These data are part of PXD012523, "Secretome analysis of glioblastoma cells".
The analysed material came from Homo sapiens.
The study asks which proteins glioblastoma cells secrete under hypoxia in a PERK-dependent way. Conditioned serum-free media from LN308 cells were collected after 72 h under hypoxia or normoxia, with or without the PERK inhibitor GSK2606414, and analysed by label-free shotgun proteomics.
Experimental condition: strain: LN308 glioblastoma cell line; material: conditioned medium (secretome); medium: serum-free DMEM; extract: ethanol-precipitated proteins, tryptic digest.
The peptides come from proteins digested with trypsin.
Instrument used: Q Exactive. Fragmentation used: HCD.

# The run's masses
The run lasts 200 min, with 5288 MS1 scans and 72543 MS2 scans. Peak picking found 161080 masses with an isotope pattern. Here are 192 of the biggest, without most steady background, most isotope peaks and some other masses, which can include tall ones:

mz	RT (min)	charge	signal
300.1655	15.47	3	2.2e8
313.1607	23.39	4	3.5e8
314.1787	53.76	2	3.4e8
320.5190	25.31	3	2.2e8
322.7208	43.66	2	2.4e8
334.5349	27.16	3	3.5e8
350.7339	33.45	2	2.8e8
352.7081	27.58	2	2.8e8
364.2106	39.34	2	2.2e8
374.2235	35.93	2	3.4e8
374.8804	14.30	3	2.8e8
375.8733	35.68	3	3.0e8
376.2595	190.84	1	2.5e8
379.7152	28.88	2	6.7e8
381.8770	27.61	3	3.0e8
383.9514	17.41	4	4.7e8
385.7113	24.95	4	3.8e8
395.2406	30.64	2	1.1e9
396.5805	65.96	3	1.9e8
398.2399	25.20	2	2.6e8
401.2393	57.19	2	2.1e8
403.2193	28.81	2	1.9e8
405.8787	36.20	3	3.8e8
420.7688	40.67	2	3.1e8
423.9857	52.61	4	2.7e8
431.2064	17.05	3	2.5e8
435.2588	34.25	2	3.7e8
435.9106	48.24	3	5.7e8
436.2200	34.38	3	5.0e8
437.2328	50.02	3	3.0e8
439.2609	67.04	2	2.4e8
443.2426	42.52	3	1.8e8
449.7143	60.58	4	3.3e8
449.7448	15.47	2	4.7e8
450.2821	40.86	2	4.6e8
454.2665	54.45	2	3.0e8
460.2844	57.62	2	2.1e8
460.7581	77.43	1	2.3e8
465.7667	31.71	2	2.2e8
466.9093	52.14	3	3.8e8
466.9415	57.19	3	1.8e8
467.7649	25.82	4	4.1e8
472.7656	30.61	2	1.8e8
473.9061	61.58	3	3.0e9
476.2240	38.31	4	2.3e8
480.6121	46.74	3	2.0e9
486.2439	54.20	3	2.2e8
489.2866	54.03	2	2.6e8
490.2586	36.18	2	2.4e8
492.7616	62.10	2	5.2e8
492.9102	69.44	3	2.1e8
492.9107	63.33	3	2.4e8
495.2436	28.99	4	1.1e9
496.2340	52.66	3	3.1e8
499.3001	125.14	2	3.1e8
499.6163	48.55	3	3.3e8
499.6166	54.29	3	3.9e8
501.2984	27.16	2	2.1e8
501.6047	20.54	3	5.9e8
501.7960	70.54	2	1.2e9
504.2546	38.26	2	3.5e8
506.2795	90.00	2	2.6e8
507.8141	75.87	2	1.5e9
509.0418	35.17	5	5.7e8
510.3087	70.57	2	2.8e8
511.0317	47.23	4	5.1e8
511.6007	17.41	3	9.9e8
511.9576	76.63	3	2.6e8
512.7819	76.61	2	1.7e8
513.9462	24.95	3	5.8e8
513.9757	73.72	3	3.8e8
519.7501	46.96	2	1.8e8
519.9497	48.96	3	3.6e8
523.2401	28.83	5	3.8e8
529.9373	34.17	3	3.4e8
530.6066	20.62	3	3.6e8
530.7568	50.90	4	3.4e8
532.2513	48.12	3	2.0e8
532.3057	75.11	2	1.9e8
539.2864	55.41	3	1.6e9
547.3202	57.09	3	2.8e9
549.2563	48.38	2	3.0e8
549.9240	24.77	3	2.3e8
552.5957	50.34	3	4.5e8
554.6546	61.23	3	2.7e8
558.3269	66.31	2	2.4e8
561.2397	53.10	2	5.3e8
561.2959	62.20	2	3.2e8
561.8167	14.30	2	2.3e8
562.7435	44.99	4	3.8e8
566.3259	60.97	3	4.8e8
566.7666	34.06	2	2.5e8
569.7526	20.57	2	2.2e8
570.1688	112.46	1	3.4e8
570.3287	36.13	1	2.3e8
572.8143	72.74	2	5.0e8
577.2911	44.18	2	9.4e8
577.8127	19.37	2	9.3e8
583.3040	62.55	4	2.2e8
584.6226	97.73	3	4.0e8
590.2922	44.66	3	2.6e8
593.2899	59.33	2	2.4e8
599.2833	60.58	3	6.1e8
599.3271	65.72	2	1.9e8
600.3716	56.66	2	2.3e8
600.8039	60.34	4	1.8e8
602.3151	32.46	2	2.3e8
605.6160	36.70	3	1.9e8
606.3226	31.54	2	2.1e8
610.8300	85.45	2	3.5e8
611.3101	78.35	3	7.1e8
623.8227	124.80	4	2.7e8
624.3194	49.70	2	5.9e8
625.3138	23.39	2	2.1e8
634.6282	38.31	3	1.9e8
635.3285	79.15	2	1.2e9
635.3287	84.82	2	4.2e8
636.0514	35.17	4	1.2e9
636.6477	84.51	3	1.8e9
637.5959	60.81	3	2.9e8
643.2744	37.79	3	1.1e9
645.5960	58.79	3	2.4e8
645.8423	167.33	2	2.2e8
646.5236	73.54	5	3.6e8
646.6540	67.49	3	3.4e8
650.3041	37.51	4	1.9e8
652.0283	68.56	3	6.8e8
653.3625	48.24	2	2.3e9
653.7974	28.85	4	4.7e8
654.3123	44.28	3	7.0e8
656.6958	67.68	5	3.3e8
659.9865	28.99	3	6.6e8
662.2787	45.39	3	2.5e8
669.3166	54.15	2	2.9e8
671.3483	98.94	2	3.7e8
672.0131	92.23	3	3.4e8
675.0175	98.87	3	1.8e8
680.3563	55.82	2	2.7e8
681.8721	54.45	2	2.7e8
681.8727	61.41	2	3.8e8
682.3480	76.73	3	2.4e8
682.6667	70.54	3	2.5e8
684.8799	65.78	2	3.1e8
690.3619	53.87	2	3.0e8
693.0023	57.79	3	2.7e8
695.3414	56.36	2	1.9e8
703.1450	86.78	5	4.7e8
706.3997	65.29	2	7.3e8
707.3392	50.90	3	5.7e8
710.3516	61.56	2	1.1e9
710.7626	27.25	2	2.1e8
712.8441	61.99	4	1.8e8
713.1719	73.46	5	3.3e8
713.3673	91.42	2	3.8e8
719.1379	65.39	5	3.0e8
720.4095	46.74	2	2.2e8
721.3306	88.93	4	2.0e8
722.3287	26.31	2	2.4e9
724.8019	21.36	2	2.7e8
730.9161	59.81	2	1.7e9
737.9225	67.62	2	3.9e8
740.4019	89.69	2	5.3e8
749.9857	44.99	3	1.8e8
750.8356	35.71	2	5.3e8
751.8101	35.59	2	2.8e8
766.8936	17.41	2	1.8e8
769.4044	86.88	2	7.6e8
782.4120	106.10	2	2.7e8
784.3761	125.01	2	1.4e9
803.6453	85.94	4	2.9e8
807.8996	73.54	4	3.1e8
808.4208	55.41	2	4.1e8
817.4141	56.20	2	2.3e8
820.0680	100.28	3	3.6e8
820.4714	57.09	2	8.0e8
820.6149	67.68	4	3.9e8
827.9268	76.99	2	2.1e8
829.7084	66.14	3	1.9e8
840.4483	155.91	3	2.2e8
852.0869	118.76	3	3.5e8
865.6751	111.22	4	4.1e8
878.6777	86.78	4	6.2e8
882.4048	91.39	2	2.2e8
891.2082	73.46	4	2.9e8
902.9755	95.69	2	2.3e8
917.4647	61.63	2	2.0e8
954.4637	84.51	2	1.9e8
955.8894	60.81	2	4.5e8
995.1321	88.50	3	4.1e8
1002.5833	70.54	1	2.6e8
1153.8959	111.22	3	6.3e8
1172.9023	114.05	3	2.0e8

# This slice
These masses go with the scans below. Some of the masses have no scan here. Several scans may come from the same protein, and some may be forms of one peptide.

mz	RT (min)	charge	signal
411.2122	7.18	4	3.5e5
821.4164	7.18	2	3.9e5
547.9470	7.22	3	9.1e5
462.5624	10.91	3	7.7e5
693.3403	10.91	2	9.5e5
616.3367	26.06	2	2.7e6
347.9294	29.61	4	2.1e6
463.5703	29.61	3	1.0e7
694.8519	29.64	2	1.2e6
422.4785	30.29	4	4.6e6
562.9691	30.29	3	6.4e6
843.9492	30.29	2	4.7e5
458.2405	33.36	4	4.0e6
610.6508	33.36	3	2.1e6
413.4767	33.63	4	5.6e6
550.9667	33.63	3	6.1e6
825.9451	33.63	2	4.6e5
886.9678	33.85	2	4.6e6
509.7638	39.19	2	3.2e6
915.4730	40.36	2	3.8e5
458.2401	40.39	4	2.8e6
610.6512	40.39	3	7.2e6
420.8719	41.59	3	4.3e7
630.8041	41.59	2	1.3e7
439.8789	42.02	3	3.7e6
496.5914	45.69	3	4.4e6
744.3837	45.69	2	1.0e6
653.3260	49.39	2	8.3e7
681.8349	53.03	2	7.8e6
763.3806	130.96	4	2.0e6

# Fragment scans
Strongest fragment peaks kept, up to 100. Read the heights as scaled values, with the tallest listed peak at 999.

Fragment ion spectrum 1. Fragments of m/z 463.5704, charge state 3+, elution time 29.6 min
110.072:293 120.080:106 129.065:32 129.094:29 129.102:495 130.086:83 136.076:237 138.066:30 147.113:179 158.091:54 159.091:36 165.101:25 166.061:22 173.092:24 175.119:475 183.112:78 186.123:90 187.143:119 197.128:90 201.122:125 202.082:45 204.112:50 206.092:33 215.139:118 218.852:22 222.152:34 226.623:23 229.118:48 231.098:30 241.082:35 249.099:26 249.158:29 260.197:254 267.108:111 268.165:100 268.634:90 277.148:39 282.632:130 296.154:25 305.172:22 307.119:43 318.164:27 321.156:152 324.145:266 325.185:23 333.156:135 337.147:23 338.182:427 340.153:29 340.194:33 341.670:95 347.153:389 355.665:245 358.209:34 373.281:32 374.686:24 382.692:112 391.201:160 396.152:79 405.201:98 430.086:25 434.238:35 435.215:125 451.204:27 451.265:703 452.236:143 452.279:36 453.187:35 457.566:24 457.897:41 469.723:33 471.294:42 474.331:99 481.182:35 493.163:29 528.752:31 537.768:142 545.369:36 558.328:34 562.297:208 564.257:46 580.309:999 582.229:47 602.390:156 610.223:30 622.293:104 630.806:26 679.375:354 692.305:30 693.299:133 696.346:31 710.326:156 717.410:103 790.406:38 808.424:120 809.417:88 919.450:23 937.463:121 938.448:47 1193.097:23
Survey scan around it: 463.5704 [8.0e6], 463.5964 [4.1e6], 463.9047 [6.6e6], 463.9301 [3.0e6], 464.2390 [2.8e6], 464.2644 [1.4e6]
Suggested sequence: KWHEEVEIYR - 0.99
From: Apolipoprotein A-I (APOA1, P15497, Bos taurus), a common contaminant
Fragment ions:
* 175.12 = y1+ +R
* 338.18 = y2+ +Y
* 451.27 = y3+ +I
* 580.31 = y4+ +E
* 679.38 = y5+ +V
* 340.19 = y5++
* 808.42 = y6+ +E
* 937.46 = y7+ +E
* 537.77 = y8++ +H
* 630.81 = y9++ +W
* 158.09 = b2++ +KW
* 452.24 = b3+ +H
* 226.62 = b3++
* 710.33 = b5+ +EE
* 355.67 = b5++
* 405.20 = b6++ +V
* 938.45 = b7+ +E
* 469.72 = b7++
* 321.16 = y2-NH3+
* 562.30 = y4-H2O+
* 790.41 = y6-H2O+
* 919.45 = y7-H2O+
* 528.75 = y8-H2O++
* 622.29 = y9-NH3++
* 434.24 = b3-H2O+
* 435.22 = b3-NH3+
* 564.26 = b4-NH3+
* 282.63 = b4-NH3++
* 692.31 = b5-H2O+
* 693.30 = b5-NH3+
* 347.15 = b5-NH3++
* 457.57 = parent-H2O+++
* 457.90 = parent-NH3+++
* 201.12 = int EV-CO
* 229.12 = int EV
* 249.10 = int HE-H2O
* 267.11 = int HE
* 324.15 = int WH
* 396.15 = int HEE
* 453.19 = int WHE
* 582.23 = int WHEE
* 110.07 = H immonium
* 136.08 = Y immonium
* 159.09 = W immonium
Likely co-fragmented peptide: GKATISNDGATILK [z=3] - y1+ 147.11, b2+ 186.12, y2+ 260.20, b4+ 358.21, y3+ 373.28, b5+ 471.29, y4+ 474.33, y5+ 545.37, b6+ 558.33, y6+ 602.39, y7+ 717.41

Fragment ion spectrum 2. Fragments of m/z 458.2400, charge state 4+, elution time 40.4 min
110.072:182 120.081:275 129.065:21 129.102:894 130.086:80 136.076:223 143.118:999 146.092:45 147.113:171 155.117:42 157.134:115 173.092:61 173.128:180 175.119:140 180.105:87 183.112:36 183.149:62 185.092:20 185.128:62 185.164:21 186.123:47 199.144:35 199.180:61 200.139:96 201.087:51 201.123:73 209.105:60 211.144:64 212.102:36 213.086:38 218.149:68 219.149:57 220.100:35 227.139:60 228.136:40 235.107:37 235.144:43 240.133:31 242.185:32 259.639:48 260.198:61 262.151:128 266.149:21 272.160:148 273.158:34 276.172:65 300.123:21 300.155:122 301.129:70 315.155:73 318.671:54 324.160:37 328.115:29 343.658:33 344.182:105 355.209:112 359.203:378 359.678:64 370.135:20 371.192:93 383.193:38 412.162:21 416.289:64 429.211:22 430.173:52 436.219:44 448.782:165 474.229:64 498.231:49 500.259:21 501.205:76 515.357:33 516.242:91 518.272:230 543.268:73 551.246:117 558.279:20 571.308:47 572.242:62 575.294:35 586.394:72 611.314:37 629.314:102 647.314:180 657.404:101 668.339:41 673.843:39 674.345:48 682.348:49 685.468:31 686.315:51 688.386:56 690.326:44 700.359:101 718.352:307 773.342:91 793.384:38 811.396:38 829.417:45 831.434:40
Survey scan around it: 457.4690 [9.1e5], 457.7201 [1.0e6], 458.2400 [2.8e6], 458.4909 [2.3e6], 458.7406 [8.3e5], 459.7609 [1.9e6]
Suggested sequence: [Carbamidomethyl]-LEALKEGGGSLAEYHAK - 0.70
From: Apolipoprotein A-I (APOA1, P15497, Bos taurus), a common contaminant, if the peptide is right
Fragment ions:
* 147.11 = y1+ +K
* 218.15 = y2+ +A
* 355.21 = y3+ +H
* 518.27 = y4+ +Y
* 259.64 = y4++
* 647.31 = y5+ +E
* 324.16 = y5++
* 718.35 = y6+ +A
* 359.68 = y6++
* 831.43 = y7+ +L
* 673.84 = y13++
* 300.16 = b2+ +[Carbamidomethyl]-LE
* 371.19 = b3+ +A
* 500.26 = b10++
* 129.10 = y1-H2O+
* 130.09 = y1-NH3+
* 200.14 = y2-H2O+
* 201.12 = y2-NH3+
* 315.16 = y5-H2O++
* 143.12 = a1+
* 272.16 = a2+
* 412.16 = int EYH-H2O
* 430.17 = int EYH
* 501.21 = int AEYH
* 110.07 = H immonium
* 136.08 = Y immonium
* 674.35 = y13++ M+1

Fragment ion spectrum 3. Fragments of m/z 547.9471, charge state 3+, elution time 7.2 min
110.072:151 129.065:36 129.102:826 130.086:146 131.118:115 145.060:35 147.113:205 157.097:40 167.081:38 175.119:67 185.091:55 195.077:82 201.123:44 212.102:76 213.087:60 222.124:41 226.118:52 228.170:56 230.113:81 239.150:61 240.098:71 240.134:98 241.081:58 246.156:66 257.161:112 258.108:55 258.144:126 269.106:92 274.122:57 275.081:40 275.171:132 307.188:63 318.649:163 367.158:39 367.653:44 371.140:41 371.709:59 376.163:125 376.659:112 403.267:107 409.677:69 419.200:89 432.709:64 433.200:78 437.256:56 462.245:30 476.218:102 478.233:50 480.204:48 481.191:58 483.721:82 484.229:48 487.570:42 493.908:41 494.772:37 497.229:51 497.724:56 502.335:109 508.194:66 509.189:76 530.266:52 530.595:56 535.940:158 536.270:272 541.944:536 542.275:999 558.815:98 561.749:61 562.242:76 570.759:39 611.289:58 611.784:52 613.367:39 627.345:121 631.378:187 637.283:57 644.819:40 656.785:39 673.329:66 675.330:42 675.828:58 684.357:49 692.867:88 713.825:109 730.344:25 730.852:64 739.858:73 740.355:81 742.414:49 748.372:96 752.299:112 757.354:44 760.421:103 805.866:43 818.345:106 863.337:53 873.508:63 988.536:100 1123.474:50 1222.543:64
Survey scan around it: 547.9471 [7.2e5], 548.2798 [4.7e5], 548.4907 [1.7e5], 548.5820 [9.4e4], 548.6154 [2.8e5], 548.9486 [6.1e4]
Suggested sequence: QEMHKDLEEVKQK - 0.99
From: Apolipoprotein A-I (APOA1, P15497, Bos taurus), a common contaminant
Fragment ions:
* 147.11 = y1+ +K
* 275.17 = y2+ +Q
* 403.27 = y3+ +K
* 502.34 = y4+ +V
* 631.38 = y5+ +E
* 760.42 = y6+ +E
* 873.51 = y7+ +L
* 437.26 = y7++
* 988.54 = y8+ +D
* 494.77 = y8++
* 558.82 = y9++ +K
* 627.35 = y10++ +H
* 692.87 = y11++ +M
* 462.25 = y11+++
* 258.11 = b2+ +QE
* 570.76 = b9++
* 748.37 = b12++ +VKQ
* 129.10 = y1-H2O+
* 130.09 = y1-NH3+
* 257.16 = y2-H2O+
* 258.14 = y2-NH3+
* 613.37 = y5-H2O+
* 307.19 = y5-H2O++
* 742.41 = y6-H2O+
* 371.71 = y6-H2O++
* 684.36 = y11-NH3++
* 240.10 = b2-H2O+
* 241.08 = b2-NH3+
* 371.14 = b3-H2O+
* 508.19 = b4-H2O+
* 509.19 = b4-NH3+
* 637.28 = b5-NH3+
* 318.65 = b5-H2O++
* 752.30 = b6-NH3+
* 376.16 = b6-H2O++
* 376.66 = b6-NH3++
* 432.71 = b7-H2O++
* 433.20 = b7-NH3++
* 497.23 = b8-H2O++
* 497.72 = b8-NH3++
* 1123.47 = b9-NH3+
* 561.75 = b9-H2O++
* 562.24 = b9-NH3++
* 1222.54 = b10-NH3+
* 611.29 = b10-H2O++
* 611.78 = b10-NH3++
* 675.33 = b11-H2O++
* 675.83 = b11-NH3++
* 739.86 = b12-NH3++
* 230.11 = a2+
* 541.94 = parent-H2O+++
* 542.28 = parent-NH3+++
* 228.17 = int VK
* 269.11 = int MH
* 110.07 = H immonium
* 740.36 = b12-NH3++ M+1

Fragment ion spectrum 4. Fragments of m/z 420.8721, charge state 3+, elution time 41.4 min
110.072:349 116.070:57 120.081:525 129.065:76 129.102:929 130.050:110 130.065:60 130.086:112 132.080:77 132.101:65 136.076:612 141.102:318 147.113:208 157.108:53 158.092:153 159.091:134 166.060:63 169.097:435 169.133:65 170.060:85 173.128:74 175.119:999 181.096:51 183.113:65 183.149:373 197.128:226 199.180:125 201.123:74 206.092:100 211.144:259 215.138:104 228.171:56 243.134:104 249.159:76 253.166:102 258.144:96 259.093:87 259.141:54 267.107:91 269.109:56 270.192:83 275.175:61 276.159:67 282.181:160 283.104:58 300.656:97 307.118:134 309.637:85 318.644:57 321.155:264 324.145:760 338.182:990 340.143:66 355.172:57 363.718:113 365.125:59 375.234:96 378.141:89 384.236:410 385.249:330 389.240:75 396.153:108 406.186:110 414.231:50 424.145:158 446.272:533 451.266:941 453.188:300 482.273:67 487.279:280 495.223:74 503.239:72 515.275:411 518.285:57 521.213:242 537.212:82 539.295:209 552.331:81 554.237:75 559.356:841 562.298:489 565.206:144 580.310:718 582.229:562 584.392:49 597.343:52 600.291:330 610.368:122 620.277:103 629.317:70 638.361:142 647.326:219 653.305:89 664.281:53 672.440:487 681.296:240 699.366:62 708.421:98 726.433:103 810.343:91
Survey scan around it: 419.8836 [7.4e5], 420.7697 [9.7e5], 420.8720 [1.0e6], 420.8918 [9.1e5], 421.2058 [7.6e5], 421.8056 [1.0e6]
Against scan 1, the neutral mass is about 128.09 Da lighter. The peaks in common include scan 1's y1+, y2+, y3+ and y4+. Shifted by that mass: scan 1's b3+ to 324.15 (b2+ here), b5+ to 582.23 (b4+ here), b7+ to 810.34 (b6+ here).
Suggested sequence: WHEEVEIYR - 0.99
From: Apolipoprotein A-I (APOA1, P15497, Bos taurus), a common contaminant
Fragment ions:
* 175.12 = y1+ +R
* 338.18 = y2+ +Y
* 451.27 = y3+ +I
* 580.31 = y4+ +E
* 324.15 = b2+ +WH
* 453.19 = b3+ +E
* 582.23 = b4+ +E
* 681.30 = b5+ +V
* 810.34 = b6+ +E
* 157.11 = y1-H2O+
* 158.09 = y1-NH3+
* 321.16 = y2-NH3+
* 562.30 = y4-H2O+
* 554.24 = a4+
* 653.31 = a5+
* 378.14 = int HEE-H2O
* 396.15 = int HEE
* 495.22 = int HEEV
* 110.07 = H immonium
* 136.08 = Y immonium
* 159.09 = W immonium
Likely co-fragmented peptide: APIIAVTR [z=2] - b2+ 169.10, b3+ 282.18, y3+ 375.23, y4+ 446.27, y5+ 559.36, y6+ 672.44

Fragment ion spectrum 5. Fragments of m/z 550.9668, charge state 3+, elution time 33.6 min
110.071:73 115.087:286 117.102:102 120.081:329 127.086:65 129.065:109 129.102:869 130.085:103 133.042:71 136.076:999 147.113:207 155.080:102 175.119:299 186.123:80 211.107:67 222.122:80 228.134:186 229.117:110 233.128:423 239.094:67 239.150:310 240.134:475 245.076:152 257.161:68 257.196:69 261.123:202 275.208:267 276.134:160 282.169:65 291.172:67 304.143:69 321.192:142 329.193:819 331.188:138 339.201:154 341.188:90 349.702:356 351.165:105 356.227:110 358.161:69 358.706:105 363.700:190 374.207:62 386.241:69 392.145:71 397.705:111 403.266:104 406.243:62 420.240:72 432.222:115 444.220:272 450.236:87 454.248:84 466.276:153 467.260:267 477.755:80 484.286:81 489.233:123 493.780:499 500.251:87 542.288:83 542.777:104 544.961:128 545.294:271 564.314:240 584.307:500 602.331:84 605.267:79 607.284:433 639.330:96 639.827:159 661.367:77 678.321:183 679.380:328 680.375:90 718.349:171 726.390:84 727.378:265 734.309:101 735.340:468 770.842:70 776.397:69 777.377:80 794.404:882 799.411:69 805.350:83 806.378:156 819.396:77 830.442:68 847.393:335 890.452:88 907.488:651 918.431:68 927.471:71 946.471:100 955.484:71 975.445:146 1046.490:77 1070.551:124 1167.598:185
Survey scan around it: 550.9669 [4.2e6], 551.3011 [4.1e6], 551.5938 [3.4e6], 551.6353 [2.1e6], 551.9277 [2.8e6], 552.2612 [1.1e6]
Suggested sequence: QKVQPYLDEFQKK - 0.99
From: Apolipoprotein A-I (APOA1, P15497, Bos taurus), a common contaminant
Fragment ions:
* 147.11 = y1+ +K
* 275.21 = y2+ +K
* 403.27 = y3+ +Q
* 679.38 = y5+ +EF
* 794.40 = y6+ +D
* 397.71 = y6++
* 907.49 = y7+ +L
* 454.25 = y7++
* 1070.55 = y8+ +Y
* 1167.60 = y9+ +P
* 584.31 = y9++
* 257.16 = b2+ +QK
* 356.23 = b3+ +V
* 484.29 = b4+ +Q
* 291.17 = b5++ +P
* 129.10 = y1-H2O+
* 130.09 = y1-NH3+
* 257.20 = y2-H2O+
* 386.24 = y3-NH3+
* 661.37 = y5-H2O+
* 331.19 = y5-H2O++
* 776.40 = y6-H2O+
* 777.38 = y6-NH3+
* 890.45 = y7-NH3+
* 639.33 = y10-H2O++
* 639.83 = y10-NH3++
* 239.15 = b2-H2O+
* 240.13 = b2-NH3+
* 120.08 = b2-H2O++
* 339.20 = b3-NH3+
* 466.28 = b4-H2O+
* 467.26 = b4-NH3+
* 564.31 = b5-NH3+
* 282.17 = b5-H2O++
* 726.39 = b6-H2O+
* 727.38 = b6-NH3+
* 363.70 = b6-H2O++
* 420.24 = b7-H2O++
* 955.48 = b8-NH3+
* 477.76 = b8-H2O++
* 544.96 = parent-H2O+++
* 545.29 = parent-NH3+++
* 228.13 = int VQ
* 229.12 = int LD
* 233.13 = int PY-CO
* 245.08 = int DE
* 261.12 = int PY
* 276.13 = int FQ
* 358.16 = int LDE
* 374.21 = int PYL
* 392.15 = int DEF
* 489.23 = int PYLD
* 136.08 = Y immonium
Likely co-fragmented peptide: IFRDGEEAGAYDGPR [z=3] - y1+ 175.12, y3+ 329.19, y4+ 444.22, y5+ 607.28, y6+ 678.32, b6+ 718.35, y7+ 735.34, y8+ 806.38, b7+ 847.39, b8+ 918.43, b10+ 1046.49

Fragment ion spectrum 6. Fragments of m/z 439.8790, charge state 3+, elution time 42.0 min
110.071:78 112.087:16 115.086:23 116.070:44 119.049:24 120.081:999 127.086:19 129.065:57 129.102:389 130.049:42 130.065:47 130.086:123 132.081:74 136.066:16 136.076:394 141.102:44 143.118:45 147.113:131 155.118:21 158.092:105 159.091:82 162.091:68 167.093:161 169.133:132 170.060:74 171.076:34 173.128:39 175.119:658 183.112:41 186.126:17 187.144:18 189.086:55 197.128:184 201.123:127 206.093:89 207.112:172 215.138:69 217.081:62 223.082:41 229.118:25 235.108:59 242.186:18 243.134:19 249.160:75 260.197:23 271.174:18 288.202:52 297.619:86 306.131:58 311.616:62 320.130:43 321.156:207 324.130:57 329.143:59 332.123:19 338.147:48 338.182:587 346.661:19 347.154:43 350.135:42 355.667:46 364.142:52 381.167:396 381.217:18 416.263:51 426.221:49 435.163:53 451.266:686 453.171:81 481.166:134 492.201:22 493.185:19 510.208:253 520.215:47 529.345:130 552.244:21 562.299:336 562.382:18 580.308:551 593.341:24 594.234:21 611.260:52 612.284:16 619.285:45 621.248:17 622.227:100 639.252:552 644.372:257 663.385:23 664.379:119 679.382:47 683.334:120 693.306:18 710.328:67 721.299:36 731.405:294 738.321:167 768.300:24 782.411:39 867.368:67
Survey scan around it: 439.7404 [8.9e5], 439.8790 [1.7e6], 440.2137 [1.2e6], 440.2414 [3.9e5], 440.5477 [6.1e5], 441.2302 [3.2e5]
Against scan 4, this peptide measures about 57.02 Da heavier. Recurring here: scan 4's y1+, y2+, y3+ and y4+. Shifted by that mass: that scan's b2+ to 381.17, b3+ to 510.21, b4+ to 639.25, b5+ to 738.32, b6+ to 867.37.
Suggested sequence: [Carbamidomethyl]-WHEEVEIYR - 0.50 or WH[Carbamidomethyl]EEVEIYR - 0.25
Localization is not certain.
From: Apolipoprotein A-I (APOA1, P15497, Bos taurus), a common contaminant, if the peptide is right
Fragment ions (best match):
* 175.12 = y1+ +R
* 338.18 = y2+ +Y
* 451.27 = y3+ +I
* 580.31 = y4+ +E
* 679.38 = y5+ +V
* 381.17 = b2+ +[Carbamidomethyl]-WH
* 510.21 = b3+ +E
* 639.25 = b4+ +E
* 320.13 = b4++
* 738.32 = b5+ +V
* 867.37 = b6+ +E
* 158.09 = y1-NH3+
* 321.16 = y2-NH3+
* 562.30 = y4-H2O+
* 492.20 = b3-H2O+
* 611.26 = a4+
* 710.33 = a5+
* 201.12 = int EV-CO
* 215.14 = int EI-CO
* 229.12 = int EV
* 243.13 = int EI
* 110.07 = H immonium
* 112.09 = R-NH3 immonium
* 136.08 = Y immonium
* 159.09 = W immonium

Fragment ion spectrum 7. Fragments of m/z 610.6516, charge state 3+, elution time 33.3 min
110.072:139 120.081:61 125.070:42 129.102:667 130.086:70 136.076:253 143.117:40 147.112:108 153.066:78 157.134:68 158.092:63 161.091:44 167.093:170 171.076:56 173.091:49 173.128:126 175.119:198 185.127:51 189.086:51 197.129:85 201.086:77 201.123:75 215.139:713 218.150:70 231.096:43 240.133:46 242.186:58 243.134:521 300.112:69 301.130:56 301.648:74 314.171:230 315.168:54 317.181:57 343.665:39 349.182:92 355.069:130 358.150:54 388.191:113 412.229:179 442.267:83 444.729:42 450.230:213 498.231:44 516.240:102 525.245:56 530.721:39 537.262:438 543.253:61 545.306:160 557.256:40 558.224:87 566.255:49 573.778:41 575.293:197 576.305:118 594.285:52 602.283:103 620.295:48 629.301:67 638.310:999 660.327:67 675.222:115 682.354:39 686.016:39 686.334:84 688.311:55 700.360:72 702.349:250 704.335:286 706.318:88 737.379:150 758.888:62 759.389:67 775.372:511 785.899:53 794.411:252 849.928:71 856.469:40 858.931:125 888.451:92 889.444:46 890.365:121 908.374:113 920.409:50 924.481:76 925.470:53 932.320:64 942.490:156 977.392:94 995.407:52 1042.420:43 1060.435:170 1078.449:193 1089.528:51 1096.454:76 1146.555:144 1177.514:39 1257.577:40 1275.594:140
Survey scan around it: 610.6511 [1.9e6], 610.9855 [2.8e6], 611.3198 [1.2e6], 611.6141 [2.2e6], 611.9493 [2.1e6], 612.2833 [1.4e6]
Suggested sequence: LEALKEGGGSLAEYH[Carbamidomethyl]AK - 0.90
From: Apolipoprotein A-I (APOA1, P15497, Bos taurus), a common contaminant
Fragment ions:
* 147.11 = y1+ +K
* 218.15 = y2+ +A
* 412.23 = y3+ +H[Carbamidomethyl]
* 575.29 = y4+ +Y
* 704.34 = y5+ +E
* 775.37 = y6+ +A
* 388.19 = y6++
* 888.45 = y7+ +L
* 444.73 = y7++
* 1089.53 = y10+ +GGS
* 1146.56 = y11+ +G
* 573.78 = y11++
* 1275.59 = y12+ +E
* 702.35 = y13++ +K
* 758.89 = y14++ +L
* 794.41 = y15++ +A
* 858.93 = y16++ +E
* 243.13 = b2+ +LE
* 314.17 = b3+ +A
* 942.49 = b10+
* 129.10 = y1-H2O+
* 130.09 = y1-NH3+
* 201.12 = y2-NH3+
* 343.67 = y5-H2O++
* 1257.58 = y12-H2O+
* 629.30 = y12-H2O++
* 785.90 = y15-NH3++
* 849.93 = y16-H2O++
* 924.48 = b10-H2O+
* 925.47 = b10-NH3+
* 215.14 = a2+
* 157.13 = int AL-CO
* 173.09 = int EA-CO
* 185.13 = int AL
* 201.09 = int EA
* 242.19 = int LK
* 315.17 = int KEG
* 358.15 = int YH[Carbamidomethyl]
* 442.27 = int EALK
* 110.07 = H immonium
* 136.08 = Y immonium
* 759.39 = y14++ M+1

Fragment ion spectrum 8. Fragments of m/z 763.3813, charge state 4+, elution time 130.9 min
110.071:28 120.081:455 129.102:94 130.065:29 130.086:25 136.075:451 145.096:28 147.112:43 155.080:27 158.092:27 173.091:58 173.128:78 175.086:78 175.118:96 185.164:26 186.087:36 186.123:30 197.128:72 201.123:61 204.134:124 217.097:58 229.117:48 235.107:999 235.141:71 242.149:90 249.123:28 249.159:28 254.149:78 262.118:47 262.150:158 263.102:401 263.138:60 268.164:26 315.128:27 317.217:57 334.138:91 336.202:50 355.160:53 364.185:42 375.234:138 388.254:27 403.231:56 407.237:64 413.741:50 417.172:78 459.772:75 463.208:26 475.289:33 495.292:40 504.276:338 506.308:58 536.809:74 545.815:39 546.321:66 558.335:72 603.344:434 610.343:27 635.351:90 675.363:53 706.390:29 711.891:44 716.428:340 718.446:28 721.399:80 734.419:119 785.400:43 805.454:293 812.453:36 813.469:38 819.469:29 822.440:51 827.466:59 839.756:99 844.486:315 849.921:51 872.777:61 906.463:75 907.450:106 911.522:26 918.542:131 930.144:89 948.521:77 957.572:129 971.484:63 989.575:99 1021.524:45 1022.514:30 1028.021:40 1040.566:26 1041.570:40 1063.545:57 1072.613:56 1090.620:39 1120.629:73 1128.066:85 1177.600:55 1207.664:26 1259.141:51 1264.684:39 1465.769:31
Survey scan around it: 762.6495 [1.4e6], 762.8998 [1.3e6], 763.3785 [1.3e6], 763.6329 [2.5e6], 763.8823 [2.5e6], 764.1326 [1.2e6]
Suggested sequence: DFATVYVEAIKDSGRDYVAQFEASALGK - 0.99
From: Apolipoprotein A-I (APOA1, P15497, Bos taurus), a common contaminant
Fragment ions:
* 147.11 = y1+ +K
* 204.13 = y2+ +G
* 317.22 = y3+ +L
* 388.25 = y4+ +A
* 475.29 = y5+ +S
* 546.32 = y6+ +A
* 675.36 = y7+ +E
* 822.44 = y8+ +F
* 1021.52 = y10+ +AQ
* 849.92 = y16++
* 971.48 = y18++ +KD
* 1028.02 = y19++ +I
* 1063.55 = y20++ +A
* 1128.07 = y21++ +E
* 1177.60 = y22++ +V
* 785.40 = y22+++
* 1259.14 = y23++ +Y
* 839.76 = y23+++
* 872.78 = y24+++ +V
* 906.46 = y25+++ +T
* 930.14 = y26+++ +A
* 263.10 = b2+ +DF
* 334.14 = b3+ +A
* 129.10 = y1-H2O+
* 130.09 = y1-NH3+
* 186.12 = y2-H2O+
* 417.17 = b4-H2O+
* 235.11 = a2+
* 145.10 = int AT-CO
* 155.08 = int AT-H2O
* 173.09 = int AT
* 173.13 = int TV-CO
* 201.12 = int TV
* 229.12 = int VE
* 242.15 = int ALG
* 263.14 = int VY
* 364.19 = int TVY
* 120.08 = F immonium
* 136.08 = Y immonium

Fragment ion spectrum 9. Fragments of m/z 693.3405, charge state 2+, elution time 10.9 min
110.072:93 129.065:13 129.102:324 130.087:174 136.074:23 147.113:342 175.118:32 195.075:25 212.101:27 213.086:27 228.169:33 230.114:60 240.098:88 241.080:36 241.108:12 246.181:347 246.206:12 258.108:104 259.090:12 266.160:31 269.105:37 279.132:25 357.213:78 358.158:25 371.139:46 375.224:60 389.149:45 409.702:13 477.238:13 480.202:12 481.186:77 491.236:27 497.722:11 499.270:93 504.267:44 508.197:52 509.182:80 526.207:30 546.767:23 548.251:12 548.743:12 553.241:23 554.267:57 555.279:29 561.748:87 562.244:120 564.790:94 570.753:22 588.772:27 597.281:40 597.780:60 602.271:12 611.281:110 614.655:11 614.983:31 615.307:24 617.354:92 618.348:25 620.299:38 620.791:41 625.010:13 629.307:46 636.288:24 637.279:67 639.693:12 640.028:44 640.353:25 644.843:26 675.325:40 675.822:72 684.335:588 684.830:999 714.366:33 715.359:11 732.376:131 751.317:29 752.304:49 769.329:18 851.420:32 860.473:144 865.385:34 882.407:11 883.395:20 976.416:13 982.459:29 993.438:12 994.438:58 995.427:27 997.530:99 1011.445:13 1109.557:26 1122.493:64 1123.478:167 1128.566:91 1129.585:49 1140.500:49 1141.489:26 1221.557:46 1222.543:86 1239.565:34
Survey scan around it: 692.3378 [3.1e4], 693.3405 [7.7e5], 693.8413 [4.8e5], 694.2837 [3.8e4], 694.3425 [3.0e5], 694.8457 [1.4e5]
Relative to scan 3, the neutral mass is about 256.15 Da lighter. The peaks in common include scan 3's b2+, b9++ and y1+. Shifted by that mass: scan 3's y4+ to 246.18 (y2+ here), y5+ to 375.22 (y3+ here), y6+ to 504.27 (y4+ here), y7+ to 617.35 (y5+ here), y8+ to 732.38 (y6+ here).
Suggested sequence: QEMHKDLEEVK - 0.99
From: Apolipoprotein A-I (APOA1, P15497, Bos taurus), a common contaminant
Fragment ions:
* 147.11 = y1+ +K
* 246.18 = y2+ +V
* 375.22 = y3+ +E
* 504.27 = y4+ +E
* 617.35 = y5+ +L
* 732.38 = y6+ +D
* 860.47 = y7+ +K
* 997.53 = y8+ +H
* 499.27 = y8++
* 1128.57 = y9+ +M
* 564.79 = y9++
* 629.31 = y10++ +E
* 258.11 = b2+ +QE
* 389.15 = b3+ +M
* 526.21 = b4+ +H
* 769.33 = b6+ +KD
* 882.41 = b7+ +L
* 1140.50 = b9+ +EE
* 570.75 = b9++
* 1239.57 = b10+ +V
* 129.10 = y1-H2O+
* 130.09 = y1-NH3+
* 228.17 = y2-H2O+
* 357.21 = y3-H2O+
* 714.37 = y6-H2O+
* 620.79 = y10-NH3++
* 240.10 = b2-H2O+
* 241.08 = b2-NH3+
* 371.14 = b3-H2O+
* 508.20 = b4-H2O+
* 509.18 = b4-NH3+
* 636.29 = b5-H2O+
* 637.28 = b5-NH3+
* 751.32 = b6-H2O+
* 752.30 = b6-NH3+
* 865.39 = b7-NH3+
* 993.44 = b8-H2O+
* 994.44 = b8-NH3+
* 497.72 = b8-NH3++
* 1122.49 = b9-H2O+
* 1123.48 = b9-NH3+
* 561.75 = b9-H2O++
* 562.24 = b9-NH3++
* 1221.56 = b10-H2O+
* 1222.54 = b10-NH3+
* 611.28 = b10-H2O++
* 230.11 = a2+
* 684.34 = parent-H2O++
* 684.83 = parent-NH3++
* 259.09 = int EE
* 266.16 = int HK
* 269.11 = int MH
* 358.16 = int DLE
* 110.07 = H immonium

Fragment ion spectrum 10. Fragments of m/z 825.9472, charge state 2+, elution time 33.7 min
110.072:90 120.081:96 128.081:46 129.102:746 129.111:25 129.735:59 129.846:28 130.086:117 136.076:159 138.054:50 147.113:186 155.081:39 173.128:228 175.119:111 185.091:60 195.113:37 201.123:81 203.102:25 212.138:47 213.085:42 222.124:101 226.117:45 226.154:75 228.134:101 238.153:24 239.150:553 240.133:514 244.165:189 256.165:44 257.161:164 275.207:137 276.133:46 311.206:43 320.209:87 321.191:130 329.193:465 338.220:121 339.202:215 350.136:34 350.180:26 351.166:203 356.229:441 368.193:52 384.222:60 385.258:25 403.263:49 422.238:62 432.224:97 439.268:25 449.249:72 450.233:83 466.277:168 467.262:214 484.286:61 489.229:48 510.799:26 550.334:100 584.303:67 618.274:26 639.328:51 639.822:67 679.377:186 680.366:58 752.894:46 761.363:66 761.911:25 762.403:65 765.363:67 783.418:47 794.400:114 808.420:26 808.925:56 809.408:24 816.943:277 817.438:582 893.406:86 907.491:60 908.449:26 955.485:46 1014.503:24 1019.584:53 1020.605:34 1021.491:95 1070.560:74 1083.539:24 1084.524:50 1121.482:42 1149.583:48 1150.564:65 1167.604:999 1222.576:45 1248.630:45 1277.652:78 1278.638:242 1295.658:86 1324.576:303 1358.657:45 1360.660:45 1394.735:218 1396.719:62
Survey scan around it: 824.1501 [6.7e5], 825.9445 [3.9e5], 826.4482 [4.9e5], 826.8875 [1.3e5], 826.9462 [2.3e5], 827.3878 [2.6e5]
The same neutral mass as scan 5, at another charge and at about the same time. The peaks in common include that scan's y2+, y3+, y5+, y6+, y7+, y8+, y9+ and y9++.
Suggested sequence: QKVQPYLDEFQKK - 0.99
From: Apolipoprotein A-I (APOA1, P15497, Bos taurus), a common contaminant
Fragment ions:
* 147.11 = y1+ +K
* 275.21 = y2+ +K
* 403.26 = y3+ +Q
* 550.33 = y4+ +F
* 679.38 = y5+ +E
* 794.40 = y6+ +D
* 907.49 = y7+ +L
* 1070.56 = y8+ +Y
* 1167.60 = y9+ +P
* 584.30 = y9++
* 1295.66 = y10+ +Q
* 1394.74 = y11+ +V
* 761.91 = y12++ +K
* 257.16 = b2+ +QK
* 356.23 = b3+ +V
* 484.29 = b4+ +Q
* 1248.63 = b10+
* 752.89 = b12++ +QK
* 129.10 = y1-H2O+
* 130.09 = y1-NH3+
* 385.26 = y3-H2O+
* 1149.58 = y9-H2O+
* 1150.56 = y9-NH3+
* 1277.65 = y10-H2O+
* 1278.64 = y10-NH3+
* 639.33 = y10-H2O++
* 639.82 = y10-NH3++
* 239.15 = b2-H2O+
* 240.13 = b2-NH3+
* 338.22 = b3-H2O+
* 339.20 = b3-NH3+
* 466.28 = b4-H2O+
* 467.26 = b4-NH3+
* 955.49 = b8-NH3+
* 1083.54 = b9-H2O+
* 1084.52 = b9-NH3+
* 1358.66 = b11-H2O+
* 816.94 = parent-H2O++
* 817.44 = parent-NH3++
* 226.12 = int QP
* 228.13 = int VQ
* 276.13 = int FQ
* 618.27 = int PYLDE
* 120.08 = F immonium
* 136.08 = Y immonium

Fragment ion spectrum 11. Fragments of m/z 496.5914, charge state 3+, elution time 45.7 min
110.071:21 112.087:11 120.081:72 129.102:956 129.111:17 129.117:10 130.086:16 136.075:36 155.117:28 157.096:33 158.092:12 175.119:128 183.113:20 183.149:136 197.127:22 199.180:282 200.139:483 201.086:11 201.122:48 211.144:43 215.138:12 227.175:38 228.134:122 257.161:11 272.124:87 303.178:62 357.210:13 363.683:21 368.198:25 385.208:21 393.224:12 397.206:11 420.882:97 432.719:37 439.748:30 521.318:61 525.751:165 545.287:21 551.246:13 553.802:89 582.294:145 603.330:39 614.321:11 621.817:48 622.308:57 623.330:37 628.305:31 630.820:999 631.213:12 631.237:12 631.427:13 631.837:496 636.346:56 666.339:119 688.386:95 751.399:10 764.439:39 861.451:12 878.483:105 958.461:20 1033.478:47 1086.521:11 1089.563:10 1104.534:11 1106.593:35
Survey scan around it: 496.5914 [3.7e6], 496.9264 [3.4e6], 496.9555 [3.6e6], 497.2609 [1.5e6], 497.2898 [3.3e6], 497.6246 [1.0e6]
Suggested sequence: [Carbamidomethyl]-VAPLGEEFREGAR - 0.85
From: Apolipoprotein A-I (APOA1, P15497, Bos taurus), a common contaminant
Fragment ions:
* 175.12 = y1+ +R
* 303.18 = y3+ +GA
* 368.20 = y6++ +FRE
* 432.72 = y7++ +E
* 525.75 = y9++ +GE
* 582.29 = y10++ +L
* 630.82 = y11++ +P
* 420.88 = y11+++
* 666.34 = y12++ +A
* 157.10 = b1+ +[Carbamidomethyl]-V
* 228.13 = b2+ +A
* 158.09 = y1-NH3+
* 1033.48 = y9-NH3+
* 622.31 = y11-NH3++
* 129.10 = a1+
* 200.14 = a2+
* 183.15 = int PL-CO
* 211.14 = int PL
* 397.21 = int PLGE
* 112.09 = R-NH3 immonium
* 120.08 = F immonium

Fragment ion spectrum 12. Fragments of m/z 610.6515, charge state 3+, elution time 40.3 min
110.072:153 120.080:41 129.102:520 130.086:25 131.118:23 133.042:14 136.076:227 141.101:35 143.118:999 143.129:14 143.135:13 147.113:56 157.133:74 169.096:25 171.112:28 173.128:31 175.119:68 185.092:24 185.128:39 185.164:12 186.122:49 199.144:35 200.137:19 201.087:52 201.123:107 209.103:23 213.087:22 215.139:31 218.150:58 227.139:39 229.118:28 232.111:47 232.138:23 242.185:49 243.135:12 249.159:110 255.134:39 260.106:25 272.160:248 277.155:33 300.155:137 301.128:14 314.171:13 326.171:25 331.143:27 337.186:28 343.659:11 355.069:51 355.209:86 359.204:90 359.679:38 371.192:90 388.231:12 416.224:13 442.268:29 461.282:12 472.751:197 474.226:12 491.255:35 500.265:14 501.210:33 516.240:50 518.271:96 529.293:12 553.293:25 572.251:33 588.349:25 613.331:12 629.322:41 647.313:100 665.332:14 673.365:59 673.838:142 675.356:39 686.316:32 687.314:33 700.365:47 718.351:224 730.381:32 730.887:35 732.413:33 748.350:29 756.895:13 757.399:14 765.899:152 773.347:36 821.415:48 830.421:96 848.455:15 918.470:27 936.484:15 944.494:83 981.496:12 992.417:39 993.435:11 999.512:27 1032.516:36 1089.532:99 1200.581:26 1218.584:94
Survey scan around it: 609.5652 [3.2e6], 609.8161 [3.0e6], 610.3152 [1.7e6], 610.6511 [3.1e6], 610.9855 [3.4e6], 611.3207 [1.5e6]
Suggested sequence: [Carbamidomethyl]-LEALKEGGGSLAEYHAK - 0.85
From: Apolipoprotein A-I (APOA1, P15497, Bos taurus), a common contaminant
Fragment ions:
* 147.11 = y1+ +K
* 218.15 = y2+ +A
* 355.21 = y3+ +H
* 518.27 = y4+ +Y
* 647.31 = y5+ +E
* 718.35 = y6+ +A
* 359.68 = y6++
* 416.22 = y7++ +L
* 918.47 = y8+ +S
* 1032.52 = y10+ +GG
* 1089.53 = y11+ +G
* 1218.58 = y12+ +E
* 673.84 = y13++ +K
* 730.38 = y14++ +L
* 765.90 = y15++ +A
* 830.42 = y16++ +E
* 171.11 = b1+ +[Carbamidomethyl]-L
* 300.16 = b2+ +E
* 371.19 = b3+ +A
* 999.51 = b10+
* 129.10 = y1-H2O+
* 130.09 = y1-NH3+
* 201.12 = y2-NH3+
* 500.27 = y4-H2O+
* 756.90 = y15-H2O++
* 821.42 = y16-H2O++
* 981.50 = b10-H2O+
* 491.26 = b10-H2O++
* 143.12 = a1+
* 272.16 = a2+
* 157.13 = int AL-CO
* 185.13 = int AL
* 201.09 = int EA
* 209.10 = int HA
* 242.19 = int LK
* 301.13 = int YH
* 314.17 = int EAL
* 442.27 = int EALK
* 501.21 = int AEYH
* 110.07 = H immonium
* 136.08 = Y immonium
* 730.89 = y14++ M+1
* 757.40 = y15-H2O++ M+1

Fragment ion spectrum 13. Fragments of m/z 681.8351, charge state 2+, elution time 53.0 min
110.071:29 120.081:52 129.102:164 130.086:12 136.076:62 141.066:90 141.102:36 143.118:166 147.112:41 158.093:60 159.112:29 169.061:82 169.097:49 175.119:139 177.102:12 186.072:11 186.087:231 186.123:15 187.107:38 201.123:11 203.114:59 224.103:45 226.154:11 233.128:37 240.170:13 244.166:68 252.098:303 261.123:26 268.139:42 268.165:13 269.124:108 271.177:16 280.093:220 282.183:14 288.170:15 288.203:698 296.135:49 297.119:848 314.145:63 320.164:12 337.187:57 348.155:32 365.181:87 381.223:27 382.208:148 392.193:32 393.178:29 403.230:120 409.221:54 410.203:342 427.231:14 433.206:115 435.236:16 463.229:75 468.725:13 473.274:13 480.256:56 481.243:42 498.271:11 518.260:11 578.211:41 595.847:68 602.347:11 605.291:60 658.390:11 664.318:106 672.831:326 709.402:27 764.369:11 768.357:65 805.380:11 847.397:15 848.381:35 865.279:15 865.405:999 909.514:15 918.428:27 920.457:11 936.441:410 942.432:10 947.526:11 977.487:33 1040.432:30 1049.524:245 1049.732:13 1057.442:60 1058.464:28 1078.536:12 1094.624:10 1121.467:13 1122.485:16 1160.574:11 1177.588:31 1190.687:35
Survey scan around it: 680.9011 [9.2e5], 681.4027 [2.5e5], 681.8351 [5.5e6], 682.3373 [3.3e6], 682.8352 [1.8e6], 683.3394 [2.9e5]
Suggested sequence: not identified

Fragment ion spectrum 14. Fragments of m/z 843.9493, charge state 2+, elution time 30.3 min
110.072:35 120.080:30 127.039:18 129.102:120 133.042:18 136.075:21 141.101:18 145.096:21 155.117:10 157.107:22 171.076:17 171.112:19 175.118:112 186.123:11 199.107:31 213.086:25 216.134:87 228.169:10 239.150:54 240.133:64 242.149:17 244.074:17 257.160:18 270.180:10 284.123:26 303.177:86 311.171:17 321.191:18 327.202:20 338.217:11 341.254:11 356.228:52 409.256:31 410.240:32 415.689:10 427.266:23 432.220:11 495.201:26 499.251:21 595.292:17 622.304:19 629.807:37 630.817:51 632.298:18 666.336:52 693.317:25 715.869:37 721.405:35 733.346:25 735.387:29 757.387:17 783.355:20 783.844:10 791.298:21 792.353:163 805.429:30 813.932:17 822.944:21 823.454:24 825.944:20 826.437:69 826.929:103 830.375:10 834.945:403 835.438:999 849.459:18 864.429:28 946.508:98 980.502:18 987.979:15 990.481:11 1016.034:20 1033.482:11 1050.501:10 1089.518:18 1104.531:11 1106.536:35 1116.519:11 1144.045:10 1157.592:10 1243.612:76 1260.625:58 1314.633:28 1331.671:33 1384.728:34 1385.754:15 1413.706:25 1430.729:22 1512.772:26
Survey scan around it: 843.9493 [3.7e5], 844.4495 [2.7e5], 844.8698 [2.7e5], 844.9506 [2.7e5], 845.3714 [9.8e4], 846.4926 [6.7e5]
Relative to scan 11, the neutral mass is about 199.13 Da heavier. The peaks in common include scan 11's y1+, y3+, y11++ and y12++. Shifted by that mass: scan 11's b1+ to 356.23 (b3+ here), b2+ to 427.27 (b4+ here).
Suggested sequence: QKVAPLGEEFREGAR - 0.99
From: Apolipoprotein A-I (APOA1, P15497, Bos taurus), a common contaminant
Fragment ions:
* 175.12 = y1+ +R
* 303.18 = y3+ +GA
* 432.22 = y4+ +E
* 735.39 = y6+ +FR
* 864.43 = y7+ +E
* 1050.50 = y9+ +GE
* 1260.63 = y11+ +PL
* 630.82 = y11++
* 1331.67 = y12+ +A
* 666.34 = y12++
* 1430.73 = y13+ +V
* 715.87 = y13++
* 257.16 = b2+ +QK
* 356.23 = b3+ +V
* 427.27 = b4+ +A
* 823.45 = b8+
* 1384.73 = b12+
* 1512.77 = b14+ +GA
* 157.11 = y1-H2O+
* 1243.61 = y11-NH3+
* 622.30 = y11-NH3++
* 1314.63 = y12-NH3+
* 1413.71 = y13-NH3+
* 239.15 = b2-H2O+
* 240.13 = b2-NH3+
* 338.22 = b3-H2O+
* 409.26 = b4-H2O+
* 410.24 = b4-NH3+
* 834.95 = parent-H2O++
* 835.44 = parent-NH3++
* 171.11 = int VA
* 228.17 = int KV
* 120.08 = F immonium

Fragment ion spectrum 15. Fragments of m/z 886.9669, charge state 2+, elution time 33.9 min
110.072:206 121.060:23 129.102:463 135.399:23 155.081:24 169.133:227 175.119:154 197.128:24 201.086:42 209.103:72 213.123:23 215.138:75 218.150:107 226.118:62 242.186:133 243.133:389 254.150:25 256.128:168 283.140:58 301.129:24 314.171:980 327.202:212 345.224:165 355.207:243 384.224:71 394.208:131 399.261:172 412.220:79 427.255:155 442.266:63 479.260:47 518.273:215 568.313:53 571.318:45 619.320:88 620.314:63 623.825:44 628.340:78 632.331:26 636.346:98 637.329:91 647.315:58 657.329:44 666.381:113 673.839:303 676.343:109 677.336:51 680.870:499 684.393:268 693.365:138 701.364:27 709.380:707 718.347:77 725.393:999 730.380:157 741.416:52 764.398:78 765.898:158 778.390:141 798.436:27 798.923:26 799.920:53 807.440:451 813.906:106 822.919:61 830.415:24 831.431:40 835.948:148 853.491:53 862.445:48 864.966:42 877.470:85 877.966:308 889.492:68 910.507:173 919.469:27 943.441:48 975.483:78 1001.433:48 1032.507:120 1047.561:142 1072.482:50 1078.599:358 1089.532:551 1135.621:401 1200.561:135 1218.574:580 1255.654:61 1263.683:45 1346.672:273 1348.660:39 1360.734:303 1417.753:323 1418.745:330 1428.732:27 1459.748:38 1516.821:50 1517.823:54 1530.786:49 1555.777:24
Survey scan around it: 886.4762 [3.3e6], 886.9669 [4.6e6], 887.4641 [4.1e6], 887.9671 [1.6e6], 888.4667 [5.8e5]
Compared with scan 12, the neutral mass is about 57.01 Da lighter. Shared peaks include that scan's y6+, y10+, y11+, y12+, y13++, y14++, y15++ and y16++. Moved by the same mass: scan 12's b3+ to 314.17.
Suggested sequence: LEALKEGGGSLAEYHAK - 0.99
From: Apolipoprotein A-I (APOA1, P15497, Bos taurus), a common contaminant
Fragment ions:
* 218.15 = y2+ +AK
* 355.21 = y3+ +H
* 518.27 = y4+ +Y
* 647.32 = y5+ +E
* 718.35 = y6+ +A
* 831.43 = y7+ +L
* 975.48 = y9+ +GS
* 1032.51 = y10+ +G
* 1089.53 = y11+ +G
* 1218.57 = y12+ +E
* 1346.67 = y13+ +K
* 673.84 = y13++
* 1459.75 = y14+ +L
* 730.38 = y14++
* 1530.79 = y15+ +A
* 765.90 = y15++
* 830.42 = y16++ +E
* 243.13 = b2+ +LE
* 314.17 = b3+ +A
* 427.26 = b4+ +L
* 684.39 = b6+ +KE
* 741.42 = b7+ +G
* 798.44 = b8+ +G
* 1255.65 = b13+
* 1555.78 = b15+ +YH
* 778.39 = b15++
* 813.91 = b16++ +A
* 129.10 = y1-H2O+
* 1200.56 = y12-H2O+
* 666.38 = b6-H2O+
* 619.32 = b13-H2O++
* 215.14 = a2+
* 399.26 = a4+
* 877.97 = parent-H2O++
* 201.09 = int EA
* 209.10 = int HA
* 242.19 = int LK
* 301.13 = int YH
* 442.27 = int EALK
* 110.07 = H immonium

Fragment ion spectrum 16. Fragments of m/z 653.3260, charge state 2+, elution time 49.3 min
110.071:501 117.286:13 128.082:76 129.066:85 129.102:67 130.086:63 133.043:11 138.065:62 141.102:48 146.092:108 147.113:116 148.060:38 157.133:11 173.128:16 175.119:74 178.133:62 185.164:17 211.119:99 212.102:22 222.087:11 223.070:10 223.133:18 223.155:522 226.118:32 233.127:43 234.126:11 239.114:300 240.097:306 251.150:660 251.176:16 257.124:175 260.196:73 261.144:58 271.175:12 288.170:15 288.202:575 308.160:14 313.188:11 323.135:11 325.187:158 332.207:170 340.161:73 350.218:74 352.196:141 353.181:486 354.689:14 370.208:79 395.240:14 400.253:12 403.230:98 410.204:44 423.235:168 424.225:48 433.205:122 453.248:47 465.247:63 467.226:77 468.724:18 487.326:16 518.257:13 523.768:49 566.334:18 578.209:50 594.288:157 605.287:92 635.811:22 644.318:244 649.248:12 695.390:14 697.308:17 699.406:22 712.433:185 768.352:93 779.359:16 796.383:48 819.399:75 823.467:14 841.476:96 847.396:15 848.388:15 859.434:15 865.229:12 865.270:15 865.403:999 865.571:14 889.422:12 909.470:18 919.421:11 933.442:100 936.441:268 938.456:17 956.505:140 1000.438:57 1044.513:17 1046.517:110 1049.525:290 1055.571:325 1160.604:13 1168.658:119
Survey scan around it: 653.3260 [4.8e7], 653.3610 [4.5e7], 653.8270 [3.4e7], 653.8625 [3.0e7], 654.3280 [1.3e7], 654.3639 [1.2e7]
Suggested sequence: QQLAPYSDDLR - 0.99
From: Apolipoprotein A-I (APOA1, P15497, Bos taurus), a common contaminant
Fragment ions:
* 175.12 = y1+ +R
* 288.20 = y2+ +L
* 403.23 = y3+ +D
* 518.26 = y4+ +D
* 605.29 = y5+ +S
* 768.35 = y6+ +Y
* 865.40 = y7+ +P
* 433.21 = y7++
* 936.44 = y8+ +A
* 468.72 = y8++
* 1049.53 = y9+ +L
* 257.12 = b2+ +QQ
* 370.21 = b3+ +L
* 271.18 = y2-NH3+
* 847.40 = y7-H2O+
* 919.42 = y8-NH3+
* 239.11 = b2-H2O+
* 240.10 = b2-NH3+
* 352.20 = b3-H2O+
* 353.18 = b3-NH3+
* 423.24 = b4-H2O+
* 1000.44 = b9-H2O+
* 644.32 = parent-H2O++
* 313.19 = int QLA
* 578.21 = int PYSDD
Likely co-fragmented peptide: HLVDEPQNLIK [z=2] - y1+ 147.11, b2+ 251.15, y2+ 260.20, b3+ 350.22, b4+ 465.25, y4+ 487.33, b5+ 594.29, y6+ 712.43, b7+ 819.40, y7+ 841.48, b8+ 933.44, y8+ 956.51, y9+ 1055.57, y10+ 1168.66

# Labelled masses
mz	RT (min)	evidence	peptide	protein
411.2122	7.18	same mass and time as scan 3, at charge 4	QEMHKDLEEVKQK	APOA1 of Bos taurus, a contaminant
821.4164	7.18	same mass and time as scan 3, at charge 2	QEMHKDLEEVKQK	APOA1 of Bos taurus, a contaminant
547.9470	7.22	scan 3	QEMHKDLEEVKQK	APOA1 of Bos taurus, a contaminant
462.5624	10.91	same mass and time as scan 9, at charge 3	QEMHKDLEEVK	APOA1 of Bos taurus, a contaminant
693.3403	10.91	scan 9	QEMHKDLEEVK	APOA1 of Bos taurus, a contaminant
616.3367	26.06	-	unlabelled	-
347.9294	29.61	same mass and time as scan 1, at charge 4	KWHEEVEIYR	APOA1 of Bos taurus, a contaminant
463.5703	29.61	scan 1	KWHEEVEIYR	APOA1 of Bos taurus, a contaminant
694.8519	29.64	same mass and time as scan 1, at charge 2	KWHEEVEIYR	APOA1 of Bos taurus, a contaminant
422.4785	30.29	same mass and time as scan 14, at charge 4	QKVAPLGEEFREGAR	APOA1 of Bos taurus, a contaminant
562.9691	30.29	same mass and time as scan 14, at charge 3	QKVAPLGEEFREGAR	APOA1 of Bos taurus, a contaminant
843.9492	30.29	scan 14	QKVAPLGEEFREGAR	APOA1 of Bos taurus, a contaminant
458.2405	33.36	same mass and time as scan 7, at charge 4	LEALKEGGGSLAEYH[Carbamidomethyl]AK	APOA1 of Bos taurus, a contaminant
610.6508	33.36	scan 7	LEALKEGGGSLAEYH[Carbamidomethyl]AK	APOA1 of Bos taurus, a contaminant
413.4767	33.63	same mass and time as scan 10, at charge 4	QKVQPYLDEFQKK	APOA1 of Bos taurus, a contaminant
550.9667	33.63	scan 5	QKVQPYLDEFQKK	APOA1 of Bos taurus, a contaminant
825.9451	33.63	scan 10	QKVQPYLDEFQKK	APOA1 of Bos taurus, a contaminant
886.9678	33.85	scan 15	LEALKEGGGSLAEYHAK	APOA1 of Bos taurus, a contaminant
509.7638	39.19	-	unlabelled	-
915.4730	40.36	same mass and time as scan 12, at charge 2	[Carbamidomethyl]-LEALKEGGGSLAEYHAK	APOA1 of Bos taurus, a contaminant
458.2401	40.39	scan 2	[Carbamidomethyl]-LEALKEGGGSLAEYHAK (uncertain)	APOA1 of Bos taurus, a contaminant, if the peptide is right
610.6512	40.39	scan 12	[Carbamidomethyl]-LEALKEGGGSLAEYHAK	APOA1 of Bos taurus, a contaminant
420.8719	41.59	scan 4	WHEEVEIYR	APOA1 of Bos taurus, a contaminant
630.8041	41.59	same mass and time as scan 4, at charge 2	WHEEVEIYR	APOA1 of Bos taurus, a contaminant
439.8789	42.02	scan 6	[Carbamidomethyl]-WHEEVEIYR (uncertain)	APOA1 of Bos taurus, a contaminant, if the peptide is right
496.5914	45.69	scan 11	[Carbamidomethyl]-VAPLGEEFREGAR	APOA1 of Bos taurus, a contaminant
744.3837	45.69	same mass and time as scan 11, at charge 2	[Carbamidomethyl]-VAPLGEEFREGAR	APOA1 of Bos taurus, a contaminant
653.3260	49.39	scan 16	QQLAPYSDDLR	APOA1 of Bos taurus, a contaminant
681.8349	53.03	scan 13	unlabelled	-
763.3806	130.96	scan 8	DFATVYVEAIKDSGRDYVAQFEASALGK	APOA1 of Bos taurus, a contaminant

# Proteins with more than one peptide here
- Scans 1, 3, 4, 5, 7, 8, 9, 10, 11, 12, 14, 15 and 16: 10 peptides of Apolipoprotein A-I (APOA1, P15497, Bos taurus), a common contaminant. These scans cover residues 36-63, 107-154, 184-194 and 201-217 of its 265 residues. Scans 2 and 6 may belong here too.